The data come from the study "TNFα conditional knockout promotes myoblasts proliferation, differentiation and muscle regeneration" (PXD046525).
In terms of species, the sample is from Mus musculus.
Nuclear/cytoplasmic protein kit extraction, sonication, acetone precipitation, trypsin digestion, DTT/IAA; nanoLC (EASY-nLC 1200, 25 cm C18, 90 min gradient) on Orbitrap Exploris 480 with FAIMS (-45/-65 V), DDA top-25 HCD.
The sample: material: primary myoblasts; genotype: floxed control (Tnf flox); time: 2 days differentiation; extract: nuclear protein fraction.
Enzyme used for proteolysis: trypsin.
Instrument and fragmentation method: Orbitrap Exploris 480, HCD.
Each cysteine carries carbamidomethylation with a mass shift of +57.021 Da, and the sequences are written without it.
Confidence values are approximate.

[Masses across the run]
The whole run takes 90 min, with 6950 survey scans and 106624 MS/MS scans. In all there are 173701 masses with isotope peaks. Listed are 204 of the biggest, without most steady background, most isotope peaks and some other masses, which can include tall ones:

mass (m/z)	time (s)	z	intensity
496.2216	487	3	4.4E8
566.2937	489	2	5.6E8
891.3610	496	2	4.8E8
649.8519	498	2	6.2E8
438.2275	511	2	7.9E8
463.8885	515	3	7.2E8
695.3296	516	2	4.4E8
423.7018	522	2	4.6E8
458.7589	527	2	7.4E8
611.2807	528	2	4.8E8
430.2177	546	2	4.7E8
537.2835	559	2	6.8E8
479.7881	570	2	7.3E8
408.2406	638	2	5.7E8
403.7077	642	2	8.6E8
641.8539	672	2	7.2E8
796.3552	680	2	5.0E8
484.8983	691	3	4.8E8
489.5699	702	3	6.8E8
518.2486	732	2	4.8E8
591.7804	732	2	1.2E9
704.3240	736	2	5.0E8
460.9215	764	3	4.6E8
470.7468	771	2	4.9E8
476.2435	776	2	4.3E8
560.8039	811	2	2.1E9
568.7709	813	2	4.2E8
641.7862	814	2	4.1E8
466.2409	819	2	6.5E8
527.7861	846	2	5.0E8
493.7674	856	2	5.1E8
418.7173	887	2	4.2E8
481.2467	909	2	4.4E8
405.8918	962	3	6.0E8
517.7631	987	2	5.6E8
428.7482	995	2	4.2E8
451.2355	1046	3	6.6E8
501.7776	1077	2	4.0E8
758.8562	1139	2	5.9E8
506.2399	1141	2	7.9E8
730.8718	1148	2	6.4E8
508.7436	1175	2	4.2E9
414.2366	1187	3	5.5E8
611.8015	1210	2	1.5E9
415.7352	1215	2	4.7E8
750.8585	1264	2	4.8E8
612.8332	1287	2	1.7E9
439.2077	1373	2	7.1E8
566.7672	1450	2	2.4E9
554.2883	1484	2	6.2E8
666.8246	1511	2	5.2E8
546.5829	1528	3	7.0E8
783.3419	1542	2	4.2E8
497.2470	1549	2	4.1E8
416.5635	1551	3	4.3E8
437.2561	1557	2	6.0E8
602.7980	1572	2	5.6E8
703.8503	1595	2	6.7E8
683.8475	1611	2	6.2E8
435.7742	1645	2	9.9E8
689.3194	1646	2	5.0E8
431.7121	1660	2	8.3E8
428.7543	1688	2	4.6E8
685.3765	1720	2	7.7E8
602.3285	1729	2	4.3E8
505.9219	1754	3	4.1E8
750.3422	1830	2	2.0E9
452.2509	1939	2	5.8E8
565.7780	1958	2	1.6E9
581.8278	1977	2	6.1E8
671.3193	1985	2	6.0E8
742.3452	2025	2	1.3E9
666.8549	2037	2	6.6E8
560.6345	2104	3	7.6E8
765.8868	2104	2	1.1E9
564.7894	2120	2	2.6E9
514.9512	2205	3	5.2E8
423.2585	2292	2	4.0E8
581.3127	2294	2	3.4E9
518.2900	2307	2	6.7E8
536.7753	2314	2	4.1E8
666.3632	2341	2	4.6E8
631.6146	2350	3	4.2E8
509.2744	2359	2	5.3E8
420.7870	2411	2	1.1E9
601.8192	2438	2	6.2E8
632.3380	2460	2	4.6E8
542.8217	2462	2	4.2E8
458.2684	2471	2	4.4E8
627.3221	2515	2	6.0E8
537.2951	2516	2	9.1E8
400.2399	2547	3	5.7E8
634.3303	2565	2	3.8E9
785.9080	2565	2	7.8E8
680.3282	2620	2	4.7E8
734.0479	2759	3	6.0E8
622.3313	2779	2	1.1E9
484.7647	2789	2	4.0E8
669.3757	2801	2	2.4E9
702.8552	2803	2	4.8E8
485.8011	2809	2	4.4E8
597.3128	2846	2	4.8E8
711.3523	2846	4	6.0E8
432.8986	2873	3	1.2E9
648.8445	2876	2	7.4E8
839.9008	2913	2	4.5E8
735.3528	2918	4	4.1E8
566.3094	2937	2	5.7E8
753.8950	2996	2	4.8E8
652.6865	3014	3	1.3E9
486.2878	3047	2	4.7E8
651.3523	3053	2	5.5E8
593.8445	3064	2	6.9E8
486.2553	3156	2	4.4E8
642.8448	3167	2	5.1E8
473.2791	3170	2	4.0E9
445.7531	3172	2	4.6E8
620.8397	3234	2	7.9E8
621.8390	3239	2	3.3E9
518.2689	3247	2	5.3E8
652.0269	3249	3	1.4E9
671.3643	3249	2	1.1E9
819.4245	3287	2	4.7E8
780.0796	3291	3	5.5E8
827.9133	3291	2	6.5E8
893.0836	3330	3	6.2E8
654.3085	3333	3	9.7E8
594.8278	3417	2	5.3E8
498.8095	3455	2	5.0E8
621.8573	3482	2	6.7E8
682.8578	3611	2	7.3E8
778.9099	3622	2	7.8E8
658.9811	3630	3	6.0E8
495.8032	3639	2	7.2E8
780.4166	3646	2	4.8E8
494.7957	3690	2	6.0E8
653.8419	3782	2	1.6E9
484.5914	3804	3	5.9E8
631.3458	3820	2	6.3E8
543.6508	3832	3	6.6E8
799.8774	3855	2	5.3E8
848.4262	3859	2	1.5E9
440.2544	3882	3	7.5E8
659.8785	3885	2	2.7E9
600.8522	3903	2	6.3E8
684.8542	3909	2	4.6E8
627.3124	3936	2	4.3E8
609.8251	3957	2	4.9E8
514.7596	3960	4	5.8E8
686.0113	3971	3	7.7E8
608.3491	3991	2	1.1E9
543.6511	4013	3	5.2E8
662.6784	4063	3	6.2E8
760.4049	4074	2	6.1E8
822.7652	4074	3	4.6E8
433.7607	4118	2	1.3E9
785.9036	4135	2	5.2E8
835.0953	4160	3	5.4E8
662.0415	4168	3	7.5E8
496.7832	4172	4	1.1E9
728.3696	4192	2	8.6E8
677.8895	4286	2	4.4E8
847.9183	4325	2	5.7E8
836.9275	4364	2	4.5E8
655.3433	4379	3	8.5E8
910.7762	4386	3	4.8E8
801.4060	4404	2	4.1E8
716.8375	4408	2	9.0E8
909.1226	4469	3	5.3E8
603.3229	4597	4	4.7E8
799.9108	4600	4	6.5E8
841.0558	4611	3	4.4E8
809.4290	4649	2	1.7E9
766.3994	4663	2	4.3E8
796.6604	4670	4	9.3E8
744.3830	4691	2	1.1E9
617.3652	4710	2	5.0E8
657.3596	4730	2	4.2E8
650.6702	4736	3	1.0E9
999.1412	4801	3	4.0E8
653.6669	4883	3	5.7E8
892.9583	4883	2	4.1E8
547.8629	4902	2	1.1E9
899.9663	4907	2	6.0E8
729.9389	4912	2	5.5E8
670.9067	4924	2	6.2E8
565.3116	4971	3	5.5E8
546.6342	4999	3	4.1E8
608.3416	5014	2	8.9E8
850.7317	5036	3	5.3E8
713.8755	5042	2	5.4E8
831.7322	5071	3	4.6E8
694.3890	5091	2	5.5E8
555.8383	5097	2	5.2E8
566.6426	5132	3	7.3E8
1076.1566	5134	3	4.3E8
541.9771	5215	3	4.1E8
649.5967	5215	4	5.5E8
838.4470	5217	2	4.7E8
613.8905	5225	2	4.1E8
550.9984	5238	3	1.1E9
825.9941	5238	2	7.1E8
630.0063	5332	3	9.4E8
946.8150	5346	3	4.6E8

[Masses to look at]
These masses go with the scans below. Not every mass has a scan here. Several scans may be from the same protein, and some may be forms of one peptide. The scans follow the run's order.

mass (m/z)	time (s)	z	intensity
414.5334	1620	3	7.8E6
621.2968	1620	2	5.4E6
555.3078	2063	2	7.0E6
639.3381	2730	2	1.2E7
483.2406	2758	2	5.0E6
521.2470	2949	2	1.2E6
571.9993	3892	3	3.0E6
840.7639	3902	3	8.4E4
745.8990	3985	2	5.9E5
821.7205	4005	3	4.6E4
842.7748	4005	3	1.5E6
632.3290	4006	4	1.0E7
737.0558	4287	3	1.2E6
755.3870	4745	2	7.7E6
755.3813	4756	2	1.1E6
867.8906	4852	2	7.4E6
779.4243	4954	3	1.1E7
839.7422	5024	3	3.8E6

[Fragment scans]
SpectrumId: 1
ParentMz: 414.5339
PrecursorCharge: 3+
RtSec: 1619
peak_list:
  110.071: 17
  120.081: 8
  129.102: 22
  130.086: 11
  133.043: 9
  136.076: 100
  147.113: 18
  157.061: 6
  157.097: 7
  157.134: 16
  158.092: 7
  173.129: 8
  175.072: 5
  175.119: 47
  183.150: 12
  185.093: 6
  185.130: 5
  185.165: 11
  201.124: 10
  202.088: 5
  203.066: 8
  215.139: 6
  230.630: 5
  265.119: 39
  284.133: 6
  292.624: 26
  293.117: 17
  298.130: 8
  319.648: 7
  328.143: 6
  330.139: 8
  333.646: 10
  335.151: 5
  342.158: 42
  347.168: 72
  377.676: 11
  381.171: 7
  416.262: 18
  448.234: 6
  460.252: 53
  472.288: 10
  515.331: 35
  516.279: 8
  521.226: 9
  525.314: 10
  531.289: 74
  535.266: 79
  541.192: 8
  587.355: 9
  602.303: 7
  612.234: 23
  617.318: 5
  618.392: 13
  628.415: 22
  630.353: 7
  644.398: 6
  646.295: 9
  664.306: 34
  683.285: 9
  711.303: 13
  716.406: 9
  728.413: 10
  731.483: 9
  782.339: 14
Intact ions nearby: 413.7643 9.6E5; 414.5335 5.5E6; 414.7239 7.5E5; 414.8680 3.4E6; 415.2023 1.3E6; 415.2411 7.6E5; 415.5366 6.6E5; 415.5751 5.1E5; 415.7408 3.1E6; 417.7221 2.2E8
Peaks accounted for: immonium H at 110.071 | immonium C(cam) at 133.043 | y1-NH3 at 158.092 | y1 at 175.119 | y4^2+ at 230.630 | y3-NH3 at 330.139 | y3 at 347.168 | b3 at 381.171 | y4 at 460.252 | y5 at 531.289 | b5 at 612.234 | y6 at 630.353 | b6 at 711.303 | b7 at 782.339
Possible peptides:
- GWHCAVALGDR	secure

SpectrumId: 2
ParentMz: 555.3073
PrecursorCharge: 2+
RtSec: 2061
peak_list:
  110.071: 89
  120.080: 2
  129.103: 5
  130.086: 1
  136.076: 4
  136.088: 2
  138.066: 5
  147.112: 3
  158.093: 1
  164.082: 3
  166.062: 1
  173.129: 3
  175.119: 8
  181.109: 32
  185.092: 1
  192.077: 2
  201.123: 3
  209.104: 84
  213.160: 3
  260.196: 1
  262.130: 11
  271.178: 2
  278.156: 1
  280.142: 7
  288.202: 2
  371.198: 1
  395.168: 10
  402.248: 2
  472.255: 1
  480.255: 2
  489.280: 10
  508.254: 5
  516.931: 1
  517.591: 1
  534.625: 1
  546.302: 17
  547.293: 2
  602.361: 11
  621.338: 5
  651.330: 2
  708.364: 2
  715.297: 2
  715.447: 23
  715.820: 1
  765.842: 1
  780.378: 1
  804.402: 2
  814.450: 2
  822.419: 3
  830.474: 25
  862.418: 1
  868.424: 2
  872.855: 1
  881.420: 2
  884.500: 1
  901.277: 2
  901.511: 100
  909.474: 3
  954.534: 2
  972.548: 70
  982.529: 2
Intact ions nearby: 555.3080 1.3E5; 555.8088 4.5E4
Peaks accounted for: immonium H at 110.071 | y1-NH3 at 158.093 | internal-LS-CO at 173.129 | y1 at 175.119 | a2 at 181.109 | internal-LS at 201.123 | b2 at 209.104 | b3-H2O at 262.130 | y2-NH3 at 271.178 | b3 at 280.142 | y2 at 288.202 | b4 at 395.168 | y3 at 402.248 | y4-NH3 at 472.255 | a5 at 480.255 | y4 at 489.280 | b5 at 508.254 | precursor-H2O^2+ at 546.302 | y5 at 602.361 | b6 at 621.338 | b7 at 708.364 | y6 at 715.447 | b8-H2O at 804.402 | b8 at 822.419 | y7 at 830.474 | y8-NH3 at 884.500 | y8 at 901.511 | y9-H2O at 954.534 | y9 at 972.548
Possible peptides:
- HAADLLSNIR	secure

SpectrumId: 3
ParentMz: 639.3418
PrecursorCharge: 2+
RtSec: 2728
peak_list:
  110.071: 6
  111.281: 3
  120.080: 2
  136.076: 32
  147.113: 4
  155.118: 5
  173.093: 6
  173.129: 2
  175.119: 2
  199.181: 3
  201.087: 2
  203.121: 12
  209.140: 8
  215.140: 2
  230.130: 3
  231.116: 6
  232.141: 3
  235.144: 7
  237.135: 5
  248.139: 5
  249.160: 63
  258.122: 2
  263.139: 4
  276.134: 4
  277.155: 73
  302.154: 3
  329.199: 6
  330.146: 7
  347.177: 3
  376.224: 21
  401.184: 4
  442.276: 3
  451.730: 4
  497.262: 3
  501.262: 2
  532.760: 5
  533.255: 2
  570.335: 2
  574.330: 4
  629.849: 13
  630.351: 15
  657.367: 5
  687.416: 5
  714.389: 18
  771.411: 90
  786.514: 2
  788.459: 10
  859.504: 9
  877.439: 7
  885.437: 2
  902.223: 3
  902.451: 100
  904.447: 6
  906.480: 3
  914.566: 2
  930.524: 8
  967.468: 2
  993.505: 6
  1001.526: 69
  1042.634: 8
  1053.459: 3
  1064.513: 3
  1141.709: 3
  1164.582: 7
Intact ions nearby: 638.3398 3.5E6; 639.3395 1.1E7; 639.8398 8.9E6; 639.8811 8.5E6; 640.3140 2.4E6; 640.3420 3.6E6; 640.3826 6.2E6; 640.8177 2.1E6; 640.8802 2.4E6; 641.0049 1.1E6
Peaks accounted for: immonium Y at 136.076 | y1 at 175.119 | internal-VM-CO at 203.121 | internal-VM at 231.116 | internal-YV-CO at 235.144 | a2 at 249.160 | internal-YV at 263.139 | b2 at 277.155 | b3 at 376.224 | y4 at 442.276 | y9^2+ at 451.730 | y10^2+ at 501.262 | y5 at 570.335 | y6 at 657.367 | y7 at 714.389 | y8 at 771.411 | y9 at 902.451 | y10 at 1001.526 | y11 at 1164.582
Possible peptides:
- LYVMGGSQLGPR	probable
Probable co-eluting peptide: QFAAATIQTIGR, charge 2, m/z 638.85; its peaks: y2 at 232.141 | b2 at 276.134 | y5 at 574.330 | y6 at 687.416 | y7 at 788.459 | y8 at 859.504

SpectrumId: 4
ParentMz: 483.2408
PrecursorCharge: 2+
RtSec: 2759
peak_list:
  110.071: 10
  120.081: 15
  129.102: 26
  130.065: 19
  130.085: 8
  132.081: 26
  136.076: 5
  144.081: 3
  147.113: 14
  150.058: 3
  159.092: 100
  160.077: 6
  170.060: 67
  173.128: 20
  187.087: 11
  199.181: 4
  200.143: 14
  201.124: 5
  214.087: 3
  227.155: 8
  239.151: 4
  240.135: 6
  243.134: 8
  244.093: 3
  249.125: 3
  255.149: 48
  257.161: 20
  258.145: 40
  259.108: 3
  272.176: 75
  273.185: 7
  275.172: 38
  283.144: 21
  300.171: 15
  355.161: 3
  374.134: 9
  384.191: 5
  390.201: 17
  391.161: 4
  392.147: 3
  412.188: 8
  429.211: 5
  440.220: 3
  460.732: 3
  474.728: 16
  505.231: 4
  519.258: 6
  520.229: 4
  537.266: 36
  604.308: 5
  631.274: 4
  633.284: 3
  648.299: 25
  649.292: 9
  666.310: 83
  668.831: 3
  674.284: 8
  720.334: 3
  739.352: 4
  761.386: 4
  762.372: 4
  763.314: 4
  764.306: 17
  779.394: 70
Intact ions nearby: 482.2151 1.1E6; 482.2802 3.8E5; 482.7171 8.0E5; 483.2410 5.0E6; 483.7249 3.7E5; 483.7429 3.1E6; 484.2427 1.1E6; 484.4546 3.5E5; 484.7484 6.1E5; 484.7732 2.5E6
Peaks accounted for: immonium F at 120.081 | y1-H2O at 129.102 | y1-NH3 at 130.085 | y1 at 147.113 | immonium W at 159.092 | internal-LE at 243.134 | internal-DQ at 244.093 | y2-H2O at 257.161 | y2-NH3 at 258.145 | a2 at 272.176 | y2 at 275.172 | b2 at 300.171 | internal-EFD-H2O at 374.134 | y3 at 390.201 | internal-FDQ at 391.161 | internal-EFD at 392.147 | b3 at 429.211 | precursor-NH3^2+ at 474.728 | internal-LEFD at 505.231 | y4-H2O at 519.258 | y4 at 537.266 | y5-H2O at 648.299 | y5 at 666.310 | y6-H2O at 761.386 | y6-NH3 at 762.372 | y6 at 779.394
Possible peptides:
- WLEFDQK	secure

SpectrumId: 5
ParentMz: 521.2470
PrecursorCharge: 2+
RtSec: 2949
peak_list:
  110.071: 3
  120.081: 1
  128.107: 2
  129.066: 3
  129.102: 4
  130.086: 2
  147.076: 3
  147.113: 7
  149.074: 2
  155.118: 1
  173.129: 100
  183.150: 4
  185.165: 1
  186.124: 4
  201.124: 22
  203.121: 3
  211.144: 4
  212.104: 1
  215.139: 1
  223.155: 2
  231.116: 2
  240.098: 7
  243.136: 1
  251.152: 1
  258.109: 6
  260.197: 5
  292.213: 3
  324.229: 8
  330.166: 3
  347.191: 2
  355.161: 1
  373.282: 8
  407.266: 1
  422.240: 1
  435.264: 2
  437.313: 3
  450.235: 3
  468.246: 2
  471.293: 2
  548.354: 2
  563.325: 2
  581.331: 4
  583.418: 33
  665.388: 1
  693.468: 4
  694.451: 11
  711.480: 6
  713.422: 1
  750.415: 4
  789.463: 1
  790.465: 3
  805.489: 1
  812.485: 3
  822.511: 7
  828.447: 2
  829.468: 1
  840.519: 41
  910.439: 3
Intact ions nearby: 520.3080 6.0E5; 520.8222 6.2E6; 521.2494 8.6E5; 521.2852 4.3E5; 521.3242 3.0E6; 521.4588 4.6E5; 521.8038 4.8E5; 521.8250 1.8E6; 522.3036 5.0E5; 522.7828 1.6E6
Peaks accounted for: immonium F at 120.081 | y4 at 548.354 | y6 at 750.415 | y7 at 910.439
Possible peptides:
- MCSDFLIR	probable
Probable co-eluting peptide: SIEQPILLK, charge 2, m/z 520.82; its peaks: y1 at 147.113 | b2 at 201.124 | y2 at 260.197 | b3 at 330.166 | y3 at 373.282 | y5 at 583.418 | y6 at 711.480 | y7 at 840.519

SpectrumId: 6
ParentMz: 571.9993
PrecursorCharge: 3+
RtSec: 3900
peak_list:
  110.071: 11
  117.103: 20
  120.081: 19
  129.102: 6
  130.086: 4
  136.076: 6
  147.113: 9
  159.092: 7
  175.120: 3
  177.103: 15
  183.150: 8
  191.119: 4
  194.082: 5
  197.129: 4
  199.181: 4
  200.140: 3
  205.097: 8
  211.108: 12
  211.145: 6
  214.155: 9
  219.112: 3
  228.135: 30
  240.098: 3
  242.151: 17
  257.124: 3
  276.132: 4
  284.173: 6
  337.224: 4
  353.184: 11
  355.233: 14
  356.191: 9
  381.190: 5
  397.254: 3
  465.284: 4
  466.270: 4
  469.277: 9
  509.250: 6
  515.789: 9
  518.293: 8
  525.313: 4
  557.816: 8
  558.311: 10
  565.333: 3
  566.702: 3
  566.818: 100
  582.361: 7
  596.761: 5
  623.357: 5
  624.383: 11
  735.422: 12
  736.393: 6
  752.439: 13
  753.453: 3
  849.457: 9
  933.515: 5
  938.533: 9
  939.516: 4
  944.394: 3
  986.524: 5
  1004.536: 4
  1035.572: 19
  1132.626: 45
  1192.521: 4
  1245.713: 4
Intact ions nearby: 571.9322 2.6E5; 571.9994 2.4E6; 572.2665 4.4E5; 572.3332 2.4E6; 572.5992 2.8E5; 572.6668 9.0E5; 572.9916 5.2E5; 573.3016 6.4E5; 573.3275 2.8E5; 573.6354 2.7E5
Peaks accounted for: immonium H at 110.071 | y1-H2O at 129.102 | y1-NH3 at 130.086 | y1 at 147.113 | immonium W at 159.092 | internal-LP-CO at 183.150 | a2 at 200.140 | b2-NH3 at 211.108 | internal-LP at 211.145 | internal-QL-CO at 214.155 | b2 at 228.135 | internal-QL at 242.151 | internal-QQ at 257.124 | y2 at 284.173 | internal-QLL at 355.233 | b3 at 356.191 | internal-PPW at 381.190 | y3 at 397.254 | b4 at 469.277 | internal-PPWQ at 509.250 | y8^2+ at 518.293 | y4 at 525.313 | y9-NH3^2+ at 558.311 | b5-NH3 at 565.333 | y9^2+ at 566.818 | b5 at 582.361 | y10^2+ at 623.357 | y5 at 624.383 | y6-NH3 at 735.422 | y6 at 752.439 | y7 at 938.533 | y8 at 1035.572 | y9 at 1132.626 | y10 at 1245.713
Possible peptides:
- VQQLLPPWQVQIHK	secure

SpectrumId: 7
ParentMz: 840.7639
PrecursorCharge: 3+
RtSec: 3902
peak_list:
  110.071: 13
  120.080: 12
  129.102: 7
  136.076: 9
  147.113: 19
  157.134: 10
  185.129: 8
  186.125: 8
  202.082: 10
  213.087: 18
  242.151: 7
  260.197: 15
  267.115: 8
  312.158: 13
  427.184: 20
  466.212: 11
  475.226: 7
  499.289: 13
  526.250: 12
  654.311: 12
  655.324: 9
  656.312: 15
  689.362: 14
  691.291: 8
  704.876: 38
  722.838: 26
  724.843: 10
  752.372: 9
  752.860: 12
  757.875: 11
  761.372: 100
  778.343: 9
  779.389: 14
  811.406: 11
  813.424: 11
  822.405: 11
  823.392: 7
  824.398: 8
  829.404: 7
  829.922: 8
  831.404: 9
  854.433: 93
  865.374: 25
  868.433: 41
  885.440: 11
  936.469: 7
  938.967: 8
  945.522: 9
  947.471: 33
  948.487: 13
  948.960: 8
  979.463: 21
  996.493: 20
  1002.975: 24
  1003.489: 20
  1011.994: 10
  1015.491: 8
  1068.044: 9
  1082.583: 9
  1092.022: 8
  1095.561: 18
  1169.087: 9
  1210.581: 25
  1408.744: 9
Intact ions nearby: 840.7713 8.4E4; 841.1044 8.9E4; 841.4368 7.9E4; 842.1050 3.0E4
Peaks accounted for: immonium H at 110.071 | y1-H2O at 129.102 | y1 at 147.113 | a2 at 157.134 | b2 at 185.129 | y2 at 260.197 | b5 at 499.289 | y12^2+ at 704.876 | y20^3+ at 779.389 | b7 at 813.424 | b15-NH3^2+ at 823.392 | y15^2+ at 854.433 | y8 at 945.522 | y16^2+ at 947.471 | y18^2+ at 1068.044 | y9 at 1082.583 | y12 at 1408.744
Possible peptides:
- LASNLQWPSDPTQHSELQVEIK	probable

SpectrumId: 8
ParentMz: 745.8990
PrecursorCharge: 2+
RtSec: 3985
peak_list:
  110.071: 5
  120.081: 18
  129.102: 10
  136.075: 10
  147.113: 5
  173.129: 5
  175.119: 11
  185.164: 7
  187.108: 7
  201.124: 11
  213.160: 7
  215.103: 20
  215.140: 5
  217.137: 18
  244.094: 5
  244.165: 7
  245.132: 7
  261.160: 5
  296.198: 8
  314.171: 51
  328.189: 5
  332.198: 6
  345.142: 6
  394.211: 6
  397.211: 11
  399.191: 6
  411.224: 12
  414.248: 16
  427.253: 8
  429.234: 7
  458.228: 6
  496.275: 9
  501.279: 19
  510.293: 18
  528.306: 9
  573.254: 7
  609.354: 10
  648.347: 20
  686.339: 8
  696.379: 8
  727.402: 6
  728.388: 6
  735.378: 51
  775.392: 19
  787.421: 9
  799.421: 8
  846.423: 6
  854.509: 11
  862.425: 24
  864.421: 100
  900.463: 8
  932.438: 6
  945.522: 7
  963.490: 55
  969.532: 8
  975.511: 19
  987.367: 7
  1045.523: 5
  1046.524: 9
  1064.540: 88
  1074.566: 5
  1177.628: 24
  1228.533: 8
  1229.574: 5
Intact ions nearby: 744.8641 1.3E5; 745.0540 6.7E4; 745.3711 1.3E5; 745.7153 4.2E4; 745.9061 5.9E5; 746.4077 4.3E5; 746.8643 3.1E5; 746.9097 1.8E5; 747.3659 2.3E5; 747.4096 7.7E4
Peaks accounted for: immonium F at 120.081 | internal-TV-CO at 173.129 | y1 at 175.119 | internal-VL-CO at 185.164 | a2 at 187.108 | internal-TV at 201.124 | internal-VL at 213.160 | b2 at 215.103 | internal-LT at 215.140 | b3 at 314.171 | internal-DVL at 328.189 | y4 at 414.248 | b4 at 427.253 | internal-DVLT at 429.234 | y5 at 501.279 | b5-H2O at 510.293 | b5 at 528.306 | y6 at 648.347 | y7 at 735.378 | y8 at 864.421 | y9 at 963.490 | y10-H2O at 1046.524 | y10 at 1064.540 | y11 at 1177.628
Possible peptides:
- VDVLTVESFSPAAR	secure

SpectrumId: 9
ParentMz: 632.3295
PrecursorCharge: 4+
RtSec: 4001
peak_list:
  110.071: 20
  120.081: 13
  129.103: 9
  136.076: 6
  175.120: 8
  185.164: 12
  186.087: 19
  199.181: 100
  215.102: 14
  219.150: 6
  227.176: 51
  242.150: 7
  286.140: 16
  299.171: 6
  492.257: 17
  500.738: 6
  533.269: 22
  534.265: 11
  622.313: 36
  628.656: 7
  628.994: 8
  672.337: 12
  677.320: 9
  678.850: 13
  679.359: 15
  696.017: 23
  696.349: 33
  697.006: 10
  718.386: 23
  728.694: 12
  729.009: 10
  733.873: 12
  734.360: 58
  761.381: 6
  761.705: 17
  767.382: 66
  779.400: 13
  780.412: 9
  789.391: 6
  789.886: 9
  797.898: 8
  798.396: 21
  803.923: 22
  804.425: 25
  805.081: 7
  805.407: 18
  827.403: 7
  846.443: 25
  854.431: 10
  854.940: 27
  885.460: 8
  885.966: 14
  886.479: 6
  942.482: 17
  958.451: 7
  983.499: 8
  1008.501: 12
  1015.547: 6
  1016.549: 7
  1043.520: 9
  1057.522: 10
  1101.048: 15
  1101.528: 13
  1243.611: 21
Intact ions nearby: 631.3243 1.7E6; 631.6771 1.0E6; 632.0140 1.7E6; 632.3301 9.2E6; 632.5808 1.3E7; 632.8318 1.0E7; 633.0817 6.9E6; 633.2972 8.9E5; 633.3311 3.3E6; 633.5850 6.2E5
Peaks accounted for: immonium H at 110.071 | immonium Y at 136.076 | y1 at 175.120 | a2 at 199.181 | internal-VD at 215.102 | b2 at 227.176 | internal-LQ at 242.150 | internal-VDA at 286.140 | y8^2+ at 492.257 | y10^2+ at 622.313 | y15^3+ at 628.656 | y15^3+ M+1 at 628.994 | y16^3+ at 672.337 | y11^2+ at 678.850 | y17^3+ at 696.017 | y17^3+ M+1 at 696.349 | y6 at 718.386 | y18^3+ at 734.360 | y19^3+ at 767.382 | y13^2+ at 803.923 | y13^2+ M+1 at 804.425 | y20^3+ at 805.081 | y7 at 846.443 | y14^2+ at 885.460 | y14^2+ M+1 at 885.966 | y15^2+ at 942.482 | y8 at 983.499 | y17^2+ at 1043.520 | b9 at 1057.522 | y10 at 1243.611
Possible peptides:
- LLVDAMNYHLLPYHQNTLQSR	secure

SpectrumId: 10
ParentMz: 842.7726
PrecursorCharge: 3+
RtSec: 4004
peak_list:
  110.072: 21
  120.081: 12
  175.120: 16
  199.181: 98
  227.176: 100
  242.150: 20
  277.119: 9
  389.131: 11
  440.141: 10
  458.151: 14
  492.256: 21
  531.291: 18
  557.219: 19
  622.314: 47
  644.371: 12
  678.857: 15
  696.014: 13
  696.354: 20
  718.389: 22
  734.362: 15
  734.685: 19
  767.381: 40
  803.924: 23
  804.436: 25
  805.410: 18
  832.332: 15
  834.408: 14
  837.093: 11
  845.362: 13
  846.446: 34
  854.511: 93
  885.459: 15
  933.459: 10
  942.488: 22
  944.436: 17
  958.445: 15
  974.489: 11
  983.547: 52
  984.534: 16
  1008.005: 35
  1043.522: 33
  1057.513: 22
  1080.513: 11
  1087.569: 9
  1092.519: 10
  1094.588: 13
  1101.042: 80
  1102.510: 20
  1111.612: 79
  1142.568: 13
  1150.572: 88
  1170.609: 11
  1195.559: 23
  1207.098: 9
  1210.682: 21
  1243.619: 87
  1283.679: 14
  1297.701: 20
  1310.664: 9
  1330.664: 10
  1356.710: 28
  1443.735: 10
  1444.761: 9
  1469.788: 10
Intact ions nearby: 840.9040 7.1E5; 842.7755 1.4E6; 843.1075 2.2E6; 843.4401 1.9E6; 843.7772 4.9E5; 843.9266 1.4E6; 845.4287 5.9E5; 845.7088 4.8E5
The same neutral mass as scan 9, at another charge and at about the same time. Recurring here: that scan's y10^2+, y11^2+, y13^2+, y14^2+, y15^2+, y17^2+, y18^3+ and y19^3+.
Peaks accounted for: immonium H at 110.072 | y1 at 175.120 | a2 at 199.181 | b2 at 227.176 | internal-LQ at 242.150 | y8^2+ at 492.256 | y10^2+ at 622.314 | y11^2+ at 678.857 | y6 at 718.389 | y18^3+ at 734.362 | y19^3+ at 767.381 | y13^2+ at 803.924 | precursor-NH3^3+ at 837.093 | y7 at 846.446 | y14^2+ at 885.459 | y15^2+ at 942.488 | y16^2+ at 1008.005 | y17^2+ at 1043.522 | b9 at 1057.513 | y18-NH3^2+ at 1092.519 | y18^2+ at 1101.042 | y19^2+ at 1150.572 | b10 at 1170.609 | y20^2+ at 1207.098 | y10 at 1243.619 | b11 at 1283.679 | y11 at 1356.710 | y12 at 1469.788
Possible peptides:
- LLVDAMNYHLLPYHQNTLQSR	secure

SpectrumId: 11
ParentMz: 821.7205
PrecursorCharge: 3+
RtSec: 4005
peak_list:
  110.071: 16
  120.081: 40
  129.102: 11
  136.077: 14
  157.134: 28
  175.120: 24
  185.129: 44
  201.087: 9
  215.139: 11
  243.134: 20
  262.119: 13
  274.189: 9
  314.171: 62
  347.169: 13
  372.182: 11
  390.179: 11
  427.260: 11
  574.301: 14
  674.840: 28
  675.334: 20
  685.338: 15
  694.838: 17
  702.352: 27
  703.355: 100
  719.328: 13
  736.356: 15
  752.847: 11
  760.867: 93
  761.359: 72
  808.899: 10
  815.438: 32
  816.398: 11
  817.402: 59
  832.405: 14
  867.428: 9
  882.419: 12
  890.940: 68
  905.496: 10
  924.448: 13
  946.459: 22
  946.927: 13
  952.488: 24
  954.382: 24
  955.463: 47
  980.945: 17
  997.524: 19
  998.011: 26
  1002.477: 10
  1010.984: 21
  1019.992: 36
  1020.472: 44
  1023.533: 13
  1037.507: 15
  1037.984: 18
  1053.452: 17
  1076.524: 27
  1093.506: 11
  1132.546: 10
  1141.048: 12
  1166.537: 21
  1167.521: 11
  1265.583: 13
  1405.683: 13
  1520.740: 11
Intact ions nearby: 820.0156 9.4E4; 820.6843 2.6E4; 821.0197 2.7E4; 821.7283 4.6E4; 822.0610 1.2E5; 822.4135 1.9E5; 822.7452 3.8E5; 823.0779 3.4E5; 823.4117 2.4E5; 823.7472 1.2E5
Peaks accounted for: immonium H at 110.071 | immonium F at 120.081 | immonium Y at 136.077 | y1 at 175.120 | b2 at 262.119 | y2 at 274.189 | b3 at 390.179 | b15-H2O^2+ at 832.405 | y8 at 954.382 | y17^2+ at 980.945 | b18^2+ at 1037.984 | y9 at 1053.452 | y10 at 1166.537
Possible peptides:
- FNQLNEDVTHVIVGDYDDDVR	secure

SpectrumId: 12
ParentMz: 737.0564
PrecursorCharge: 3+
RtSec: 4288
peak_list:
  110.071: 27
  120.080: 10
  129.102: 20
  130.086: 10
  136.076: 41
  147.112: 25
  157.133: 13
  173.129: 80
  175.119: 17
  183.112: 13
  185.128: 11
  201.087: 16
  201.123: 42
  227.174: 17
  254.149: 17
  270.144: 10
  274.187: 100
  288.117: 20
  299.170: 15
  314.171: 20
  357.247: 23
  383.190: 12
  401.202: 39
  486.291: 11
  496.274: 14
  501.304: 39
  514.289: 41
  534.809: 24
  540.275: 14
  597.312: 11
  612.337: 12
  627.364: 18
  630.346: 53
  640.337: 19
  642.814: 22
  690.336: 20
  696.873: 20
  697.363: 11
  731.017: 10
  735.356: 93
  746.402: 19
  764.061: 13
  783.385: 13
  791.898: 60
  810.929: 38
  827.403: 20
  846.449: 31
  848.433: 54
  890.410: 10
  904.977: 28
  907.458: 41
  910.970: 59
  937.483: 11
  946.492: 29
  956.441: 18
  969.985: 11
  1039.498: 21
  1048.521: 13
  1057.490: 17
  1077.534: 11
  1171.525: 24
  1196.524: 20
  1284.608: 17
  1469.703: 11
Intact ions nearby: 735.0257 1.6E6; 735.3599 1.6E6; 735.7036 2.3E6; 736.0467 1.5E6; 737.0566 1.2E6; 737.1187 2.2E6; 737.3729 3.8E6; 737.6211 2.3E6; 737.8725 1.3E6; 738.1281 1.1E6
Peaks accounted for: immonium H at 110.071 | a2 at 173.129 | y1 at 175.119 | b2-H2O at 183.112 | internal-AE at 201.087 | b2 at 201.123 | internal-LL at 227.174 | b3-H2O at 254.149 | y2 at 274.187 | internal-SAE at 288.117 | internal-LGQ at 299.170 | internal-AEL at 314.171 | b4-H2O at 383.190 | b4 at 401.202 | a5 at 486.291 | b5-H2O at 496.274 | b5 at 514.289 | b6 at 627.364 | y11^2+ at 642.814 | y6 at 690.336 | y13^2+ at 735.356 | y14-NH3^2+ at 783.385 | y14^2+ at 791.898 | b15^2+ at 810.929 | y7 at 827.403 | y15^2+ at 848.433 | y16^2+ at 904.977 | b17^2+ at 910.970 | y8 at 956.441 | y9-H2O at 1039.498 | y19^2+ at 1048.521 | y9 at 1057.490 | y10 at 1171.525 | y11 at 1284.608 | y13 at 1469.703
Possible peptides:
- LSAELLLGQLNTEHTEADVR	secure

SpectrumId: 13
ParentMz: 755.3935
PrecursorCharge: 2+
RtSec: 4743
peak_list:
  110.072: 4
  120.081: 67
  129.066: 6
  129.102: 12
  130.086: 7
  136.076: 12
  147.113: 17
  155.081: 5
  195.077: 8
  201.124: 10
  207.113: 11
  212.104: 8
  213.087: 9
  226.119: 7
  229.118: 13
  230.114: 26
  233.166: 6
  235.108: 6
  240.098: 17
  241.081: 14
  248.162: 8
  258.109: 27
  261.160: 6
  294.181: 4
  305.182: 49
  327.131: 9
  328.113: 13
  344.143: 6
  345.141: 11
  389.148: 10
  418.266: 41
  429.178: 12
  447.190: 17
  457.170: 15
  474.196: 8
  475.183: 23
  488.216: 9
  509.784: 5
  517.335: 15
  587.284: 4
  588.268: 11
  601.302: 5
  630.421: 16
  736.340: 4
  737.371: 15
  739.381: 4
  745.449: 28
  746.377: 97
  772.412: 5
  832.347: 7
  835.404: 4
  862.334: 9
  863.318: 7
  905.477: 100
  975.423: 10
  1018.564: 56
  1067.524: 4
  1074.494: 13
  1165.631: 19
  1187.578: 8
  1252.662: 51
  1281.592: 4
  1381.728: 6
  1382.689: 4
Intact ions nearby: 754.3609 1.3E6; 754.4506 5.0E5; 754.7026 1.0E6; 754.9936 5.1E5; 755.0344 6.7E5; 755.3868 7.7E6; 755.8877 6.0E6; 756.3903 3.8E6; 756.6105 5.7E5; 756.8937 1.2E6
Peaks accounted for: immonium F at 120.081 | y1-H2O at 129.102 | y1-NH3 at 130.086 | y1 at 147.113 | internal-DL-CO at 201.124 | internal-SF-CO at 207.113 | internal-DL at 229.118 | a2 at 230.114 | internal-FL-CO at 233.166 | internal-SF at 235.108 | b2-H2O at 240.098 | b2-NH3 at 241.081 | y2 at 248.162 | b2 at 258.109 | internal-FL at 261.160 | y3 at 305.182 | b3-H2O at 327.131 | b3-NH3 at 328.113 | b3 at 345.141 | internal-LCD at 389.148 | y4 at 418.266 | b4-H2O at 474.196 | b4-NH3 at 475.183 | internal-CDLV at 488.216 | y9^2+ at 509.784 | y5 at 517.335 | b5-H2O at 587.284 | b5-NH3 at 588.268 | y6 at 630.421 | y7 at 745.449 | precursor-H2O^2+ at 746.377 | b7-H2O at 862.334 | b7-NH3 at 863.318 | y8 at 905.477 | b8-H2O at 975.423 | y9 at 1018.564 | b9-H2O at 1074.494 | y10 at 1165.631 | b10-H2O at 1187.578 | y11 at 1252.662
Possible peptides:
- QESFLCDLVIGTK	probable

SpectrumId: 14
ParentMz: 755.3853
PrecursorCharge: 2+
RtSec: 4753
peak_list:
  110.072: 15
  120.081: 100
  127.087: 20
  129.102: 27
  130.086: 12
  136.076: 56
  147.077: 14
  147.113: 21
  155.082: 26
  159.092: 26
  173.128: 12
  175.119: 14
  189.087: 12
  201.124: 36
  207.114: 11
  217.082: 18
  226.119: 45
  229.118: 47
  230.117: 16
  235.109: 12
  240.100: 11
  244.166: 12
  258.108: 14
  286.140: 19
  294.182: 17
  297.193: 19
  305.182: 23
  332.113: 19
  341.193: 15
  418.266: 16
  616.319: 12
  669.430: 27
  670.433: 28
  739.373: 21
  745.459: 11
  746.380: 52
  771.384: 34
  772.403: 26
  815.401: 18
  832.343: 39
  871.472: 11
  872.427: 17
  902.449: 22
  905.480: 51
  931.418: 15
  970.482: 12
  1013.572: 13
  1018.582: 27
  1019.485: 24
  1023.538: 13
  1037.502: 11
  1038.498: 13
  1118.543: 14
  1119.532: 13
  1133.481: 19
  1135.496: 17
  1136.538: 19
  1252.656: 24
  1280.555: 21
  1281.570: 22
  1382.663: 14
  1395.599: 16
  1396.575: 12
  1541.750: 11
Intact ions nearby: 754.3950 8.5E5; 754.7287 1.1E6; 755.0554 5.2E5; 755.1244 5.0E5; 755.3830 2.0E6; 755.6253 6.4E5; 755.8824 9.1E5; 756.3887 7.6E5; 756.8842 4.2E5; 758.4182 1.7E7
The same precursor as scan 13 and at about the same time. Shared peaks include that scan's b2, y1, y3, y4, y8 and y11.
Peaks accounted for: immonium F at 120.081 | y1-H2O at 129.102 | y1-NH3 at 130.086 | y1 at 147.113 | a2 at 230.117 | b2-H2O at 240.100 | b2 at 258.108 | y3 at 305.182 | y4 at 418.266 | precursor-H2O^2+ at 746.380 | y8 at 905.480 | y11 at 1252.656
Possible peptides:
- QESFLCDLVIGTK	secure

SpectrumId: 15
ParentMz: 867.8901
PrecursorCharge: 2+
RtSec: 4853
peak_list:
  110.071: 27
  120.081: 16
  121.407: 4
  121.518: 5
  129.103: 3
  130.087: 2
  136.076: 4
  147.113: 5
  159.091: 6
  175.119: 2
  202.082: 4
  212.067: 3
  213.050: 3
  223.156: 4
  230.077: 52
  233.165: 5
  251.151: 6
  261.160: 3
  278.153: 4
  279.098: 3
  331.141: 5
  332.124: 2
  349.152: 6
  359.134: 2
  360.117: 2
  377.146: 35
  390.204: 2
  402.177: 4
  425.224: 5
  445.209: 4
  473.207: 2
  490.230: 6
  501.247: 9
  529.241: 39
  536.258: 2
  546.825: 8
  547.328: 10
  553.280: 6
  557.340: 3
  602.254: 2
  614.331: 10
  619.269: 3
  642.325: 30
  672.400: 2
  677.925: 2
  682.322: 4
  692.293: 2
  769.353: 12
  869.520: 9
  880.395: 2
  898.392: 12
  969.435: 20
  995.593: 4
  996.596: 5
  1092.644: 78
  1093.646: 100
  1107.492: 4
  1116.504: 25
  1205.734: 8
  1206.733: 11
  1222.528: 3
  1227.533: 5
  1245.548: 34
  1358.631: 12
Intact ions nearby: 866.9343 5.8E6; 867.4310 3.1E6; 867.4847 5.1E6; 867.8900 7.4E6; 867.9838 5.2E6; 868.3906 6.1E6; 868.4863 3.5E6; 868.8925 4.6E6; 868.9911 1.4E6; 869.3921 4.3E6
Peaks accounted for: immonium F at 120.081 | y1-H2O at 129.103 | y1-NH3 at 130.087 | y1 at 147.113 | a2 at 202.082 | b2-H2O at 212.067 | b2-NH3 at 213.050 | b2 at 230.077 | internal-FI-CO at 233.165 | internal-FI at 261.160 | y2 at 278.153 | a3 at 349.152 | b3-H2O at 359.134 | b3-NH3 at 360.117 | b3 at 377.146 | internal-FIE at 390.204 | y3 at 425.224 | b4-NH3 at 473.207 | b4 at 490.230 | y4-NH3 at 536.258 | y4 at 553.280 | b5 at 619.269 | y5 at 682.322 | y6 at 769.353 | y7-H2O at 880.395 | y7 at 898.392 | y8 at 969.435 | y9 at 1116.504 | y10-H2O at 1227.533 | y10 at 1245.548 | y11 at 1358.631
Possible peptides:
- DNFIEFAESEQFMK	secure
Probable co-eluting peptide: DYLHLPPEIVPATLR, charge 2, m/z 867.49; its peaks: y1 at 175.119 | b2 at 279.098 | b4 at 529.241 | y5 at 557.340 | b5 at 642.325 | y9 at 995.593 | y10 at 1092.644

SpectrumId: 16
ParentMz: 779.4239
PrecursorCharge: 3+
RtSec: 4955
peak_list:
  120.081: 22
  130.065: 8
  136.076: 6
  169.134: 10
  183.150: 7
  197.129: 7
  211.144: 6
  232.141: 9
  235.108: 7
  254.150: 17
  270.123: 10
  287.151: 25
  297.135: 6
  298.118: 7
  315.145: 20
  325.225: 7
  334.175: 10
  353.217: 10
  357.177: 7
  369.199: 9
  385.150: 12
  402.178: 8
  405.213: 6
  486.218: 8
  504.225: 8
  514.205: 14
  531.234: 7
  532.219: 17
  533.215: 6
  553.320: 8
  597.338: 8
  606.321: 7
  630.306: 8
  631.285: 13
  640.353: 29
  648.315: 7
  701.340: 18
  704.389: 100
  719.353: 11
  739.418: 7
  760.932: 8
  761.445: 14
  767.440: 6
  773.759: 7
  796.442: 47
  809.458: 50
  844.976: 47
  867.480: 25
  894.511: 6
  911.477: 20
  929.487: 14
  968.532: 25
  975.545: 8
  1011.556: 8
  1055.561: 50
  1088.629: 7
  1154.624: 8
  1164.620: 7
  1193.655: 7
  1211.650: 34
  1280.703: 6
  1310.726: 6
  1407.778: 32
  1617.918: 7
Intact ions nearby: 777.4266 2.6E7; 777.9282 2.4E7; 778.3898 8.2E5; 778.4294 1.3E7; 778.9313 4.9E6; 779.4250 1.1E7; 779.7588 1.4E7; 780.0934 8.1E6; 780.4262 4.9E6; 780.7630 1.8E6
Peaks accounted for: immonium F at 120.081 | internal-PV-CO at 169.134 | internal-PL-CO at 183.150 | internal-PV at 197.129 | internal-PL at 211.144 | y2 at 232.141 | internal-SF at 235.108 | internal-PVG at 254.150 | a2 at 287.151 | b2-H2O at 297.135 | b2-NH3 at 298.118 | b2 at 315.145 | internal-SFV at 334.175 | internal-PVGV at 353.217 | y3 at 369.199 | b3-NH3 at 385.150 | b3 at 402.178 | internal-SFVA at 405.213 | b4-H2O at 531.234 | b4-NH3 at 532.219 | y5 at 553.320 | b5-H2O at 630.306 | b5-NH3 at 631.285 | y6 at 640.353 | b5 at 648.315 | b6-H2O at 701.340 | y15^2+ at 704.389 | b6 at 719.353 | y7 at 739.418 | y16^2+ at 760.932 | y8 at 796.442 | y17^2+ at 809.458 | y18^2+ at 844.976 | y9 at 867.480 | y19^2+ at 894.511 | b8-H2O at 911.477 | b8 at 929.487 | y10 at 968.532 | y21^2+ at 1011.556 | y11 at 1055.561 | y12 at 1154.624 | b11-H2O at 1164.620 | y13 at 1211.650 | y14 at 1310.726 | y15 at 1407.778 | y17 at 1617.918
Possible peptides:
- QWSFVAPLPVGVSTAGVSALHGR	secure

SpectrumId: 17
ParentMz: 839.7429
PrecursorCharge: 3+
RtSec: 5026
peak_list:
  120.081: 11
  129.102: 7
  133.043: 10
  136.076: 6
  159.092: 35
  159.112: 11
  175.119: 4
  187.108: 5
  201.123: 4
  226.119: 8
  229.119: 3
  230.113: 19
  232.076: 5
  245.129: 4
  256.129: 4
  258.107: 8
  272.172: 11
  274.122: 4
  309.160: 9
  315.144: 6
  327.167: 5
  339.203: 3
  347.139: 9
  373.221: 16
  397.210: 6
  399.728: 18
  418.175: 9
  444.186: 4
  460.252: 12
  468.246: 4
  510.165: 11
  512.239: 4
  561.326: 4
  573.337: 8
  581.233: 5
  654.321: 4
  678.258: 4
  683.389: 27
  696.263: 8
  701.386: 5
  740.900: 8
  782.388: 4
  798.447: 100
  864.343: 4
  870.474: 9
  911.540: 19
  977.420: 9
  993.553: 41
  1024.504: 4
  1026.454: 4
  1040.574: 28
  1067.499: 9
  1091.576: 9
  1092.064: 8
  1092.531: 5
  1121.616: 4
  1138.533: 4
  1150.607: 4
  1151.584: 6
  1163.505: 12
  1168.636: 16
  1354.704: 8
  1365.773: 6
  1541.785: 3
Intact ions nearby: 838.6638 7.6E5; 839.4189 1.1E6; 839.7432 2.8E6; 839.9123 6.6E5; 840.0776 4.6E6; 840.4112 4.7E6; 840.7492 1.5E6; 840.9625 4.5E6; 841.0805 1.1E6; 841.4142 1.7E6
Peaks accounted for: immonium C(cam) at 133.043 | immonium Y at 136.076 | immonium W at 159.092 | a2 at 159.112 | y1 at 175.119 | b2 at 187.108 | internal-LS at 201.123 | internal-PQ at 226.119 | internal-LD at 229.119 | internal-QE-CO at 230.113 | internal-CA at 232.076 | internal-QE at 258.107 | y2 at 272.172 | internal-WQ at 315.144 | internal-LPQ at 339.203 | b3 at 347.139 | y3 at 373.221 | internal-DPAL at 397.210 | y7^2+ at 399.728 | b4 at 418.175 | internal-WQE at 444.186 | y4 at 460.252 | internal-QELP at 468.246 | internal-CAYD at 510.165 | y5 at 573.337 | b5 at 581.233 | internal-PALDAW at 654.321 | b6-H2O at 678.258 | y6-H2O at 683.389 | b6 at 696.263 | y6 at 701.386 | y7 at 798.447 | b8 at 864.343 | y8 at 911.540 | y9 at 1040.574 | y10-H2O at 1150.607 | b11 at 1163.505 | y10 at 1168.636 | y11 at 1354.704
Possible peptides:
- SVCAYDPALDAWQELPQLSTPR	secure

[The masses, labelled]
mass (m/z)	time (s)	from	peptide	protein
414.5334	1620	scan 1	GWHCAVALGDR	Klhl31
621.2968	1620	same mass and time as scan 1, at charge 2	GWHCAVALGDR	Klhl31
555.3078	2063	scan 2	HAADLLSNIR	Klhl31
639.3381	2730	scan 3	LYVMGGSQLGPR	Klhl31
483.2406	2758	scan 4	WLEFDQK	Klhl31
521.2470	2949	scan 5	MCSDFLIR	Klhl31
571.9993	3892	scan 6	VQQLLPPWQVQIHK	Tcirg1
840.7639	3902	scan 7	LASNLQWPSDPTQHSELQVEIK	Topbp1
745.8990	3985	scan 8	VDVLTVESFSPAAR	Klhl31
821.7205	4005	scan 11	FNQLNEDVTHVIVGDYDDDVR	Topbp1
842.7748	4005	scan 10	LLVDAMNYHLLPYHQNTLQSR	Klhl31
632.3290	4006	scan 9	LLVDAMNYHLLPYHQNTLQSR	Klhl31
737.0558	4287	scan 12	LSAELLLGQLNTEHTEADVR	Tab1
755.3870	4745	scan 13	QESFLCDLVIGTK	Klhl31
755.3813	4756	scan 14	QESFLCDLVIGTK	Klhl31
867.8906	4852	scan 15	DNFIEFAESEQFMK	Klhl31
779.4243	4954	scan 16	QWSFVAPLPVGVSTAGVSALHGR	Klhl31
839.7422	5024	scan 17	SVCAYDPALDAWQELPQLSTPR	Klhl31

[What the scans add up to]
- Scans 1, 2, 3, 4, 5, 8, 9, 10, 13, 14, 15, 16 and 17: 11 peptides of Kelch-like protein 31 (Klhl31, Q8BWA5). These scans cover residues 68-80, 158-165, 197-210, 240-246, 250-259, 287-307, 482-526 and 530-566 of its 634 residues.
- Scans 7 and 11: 2 peptides of DNA topoisomerase 2-binding protein 1 (Topbp1, Q6ZQF0). These scans cover residues 388-408 and 1159-1180 of its 1515 residues.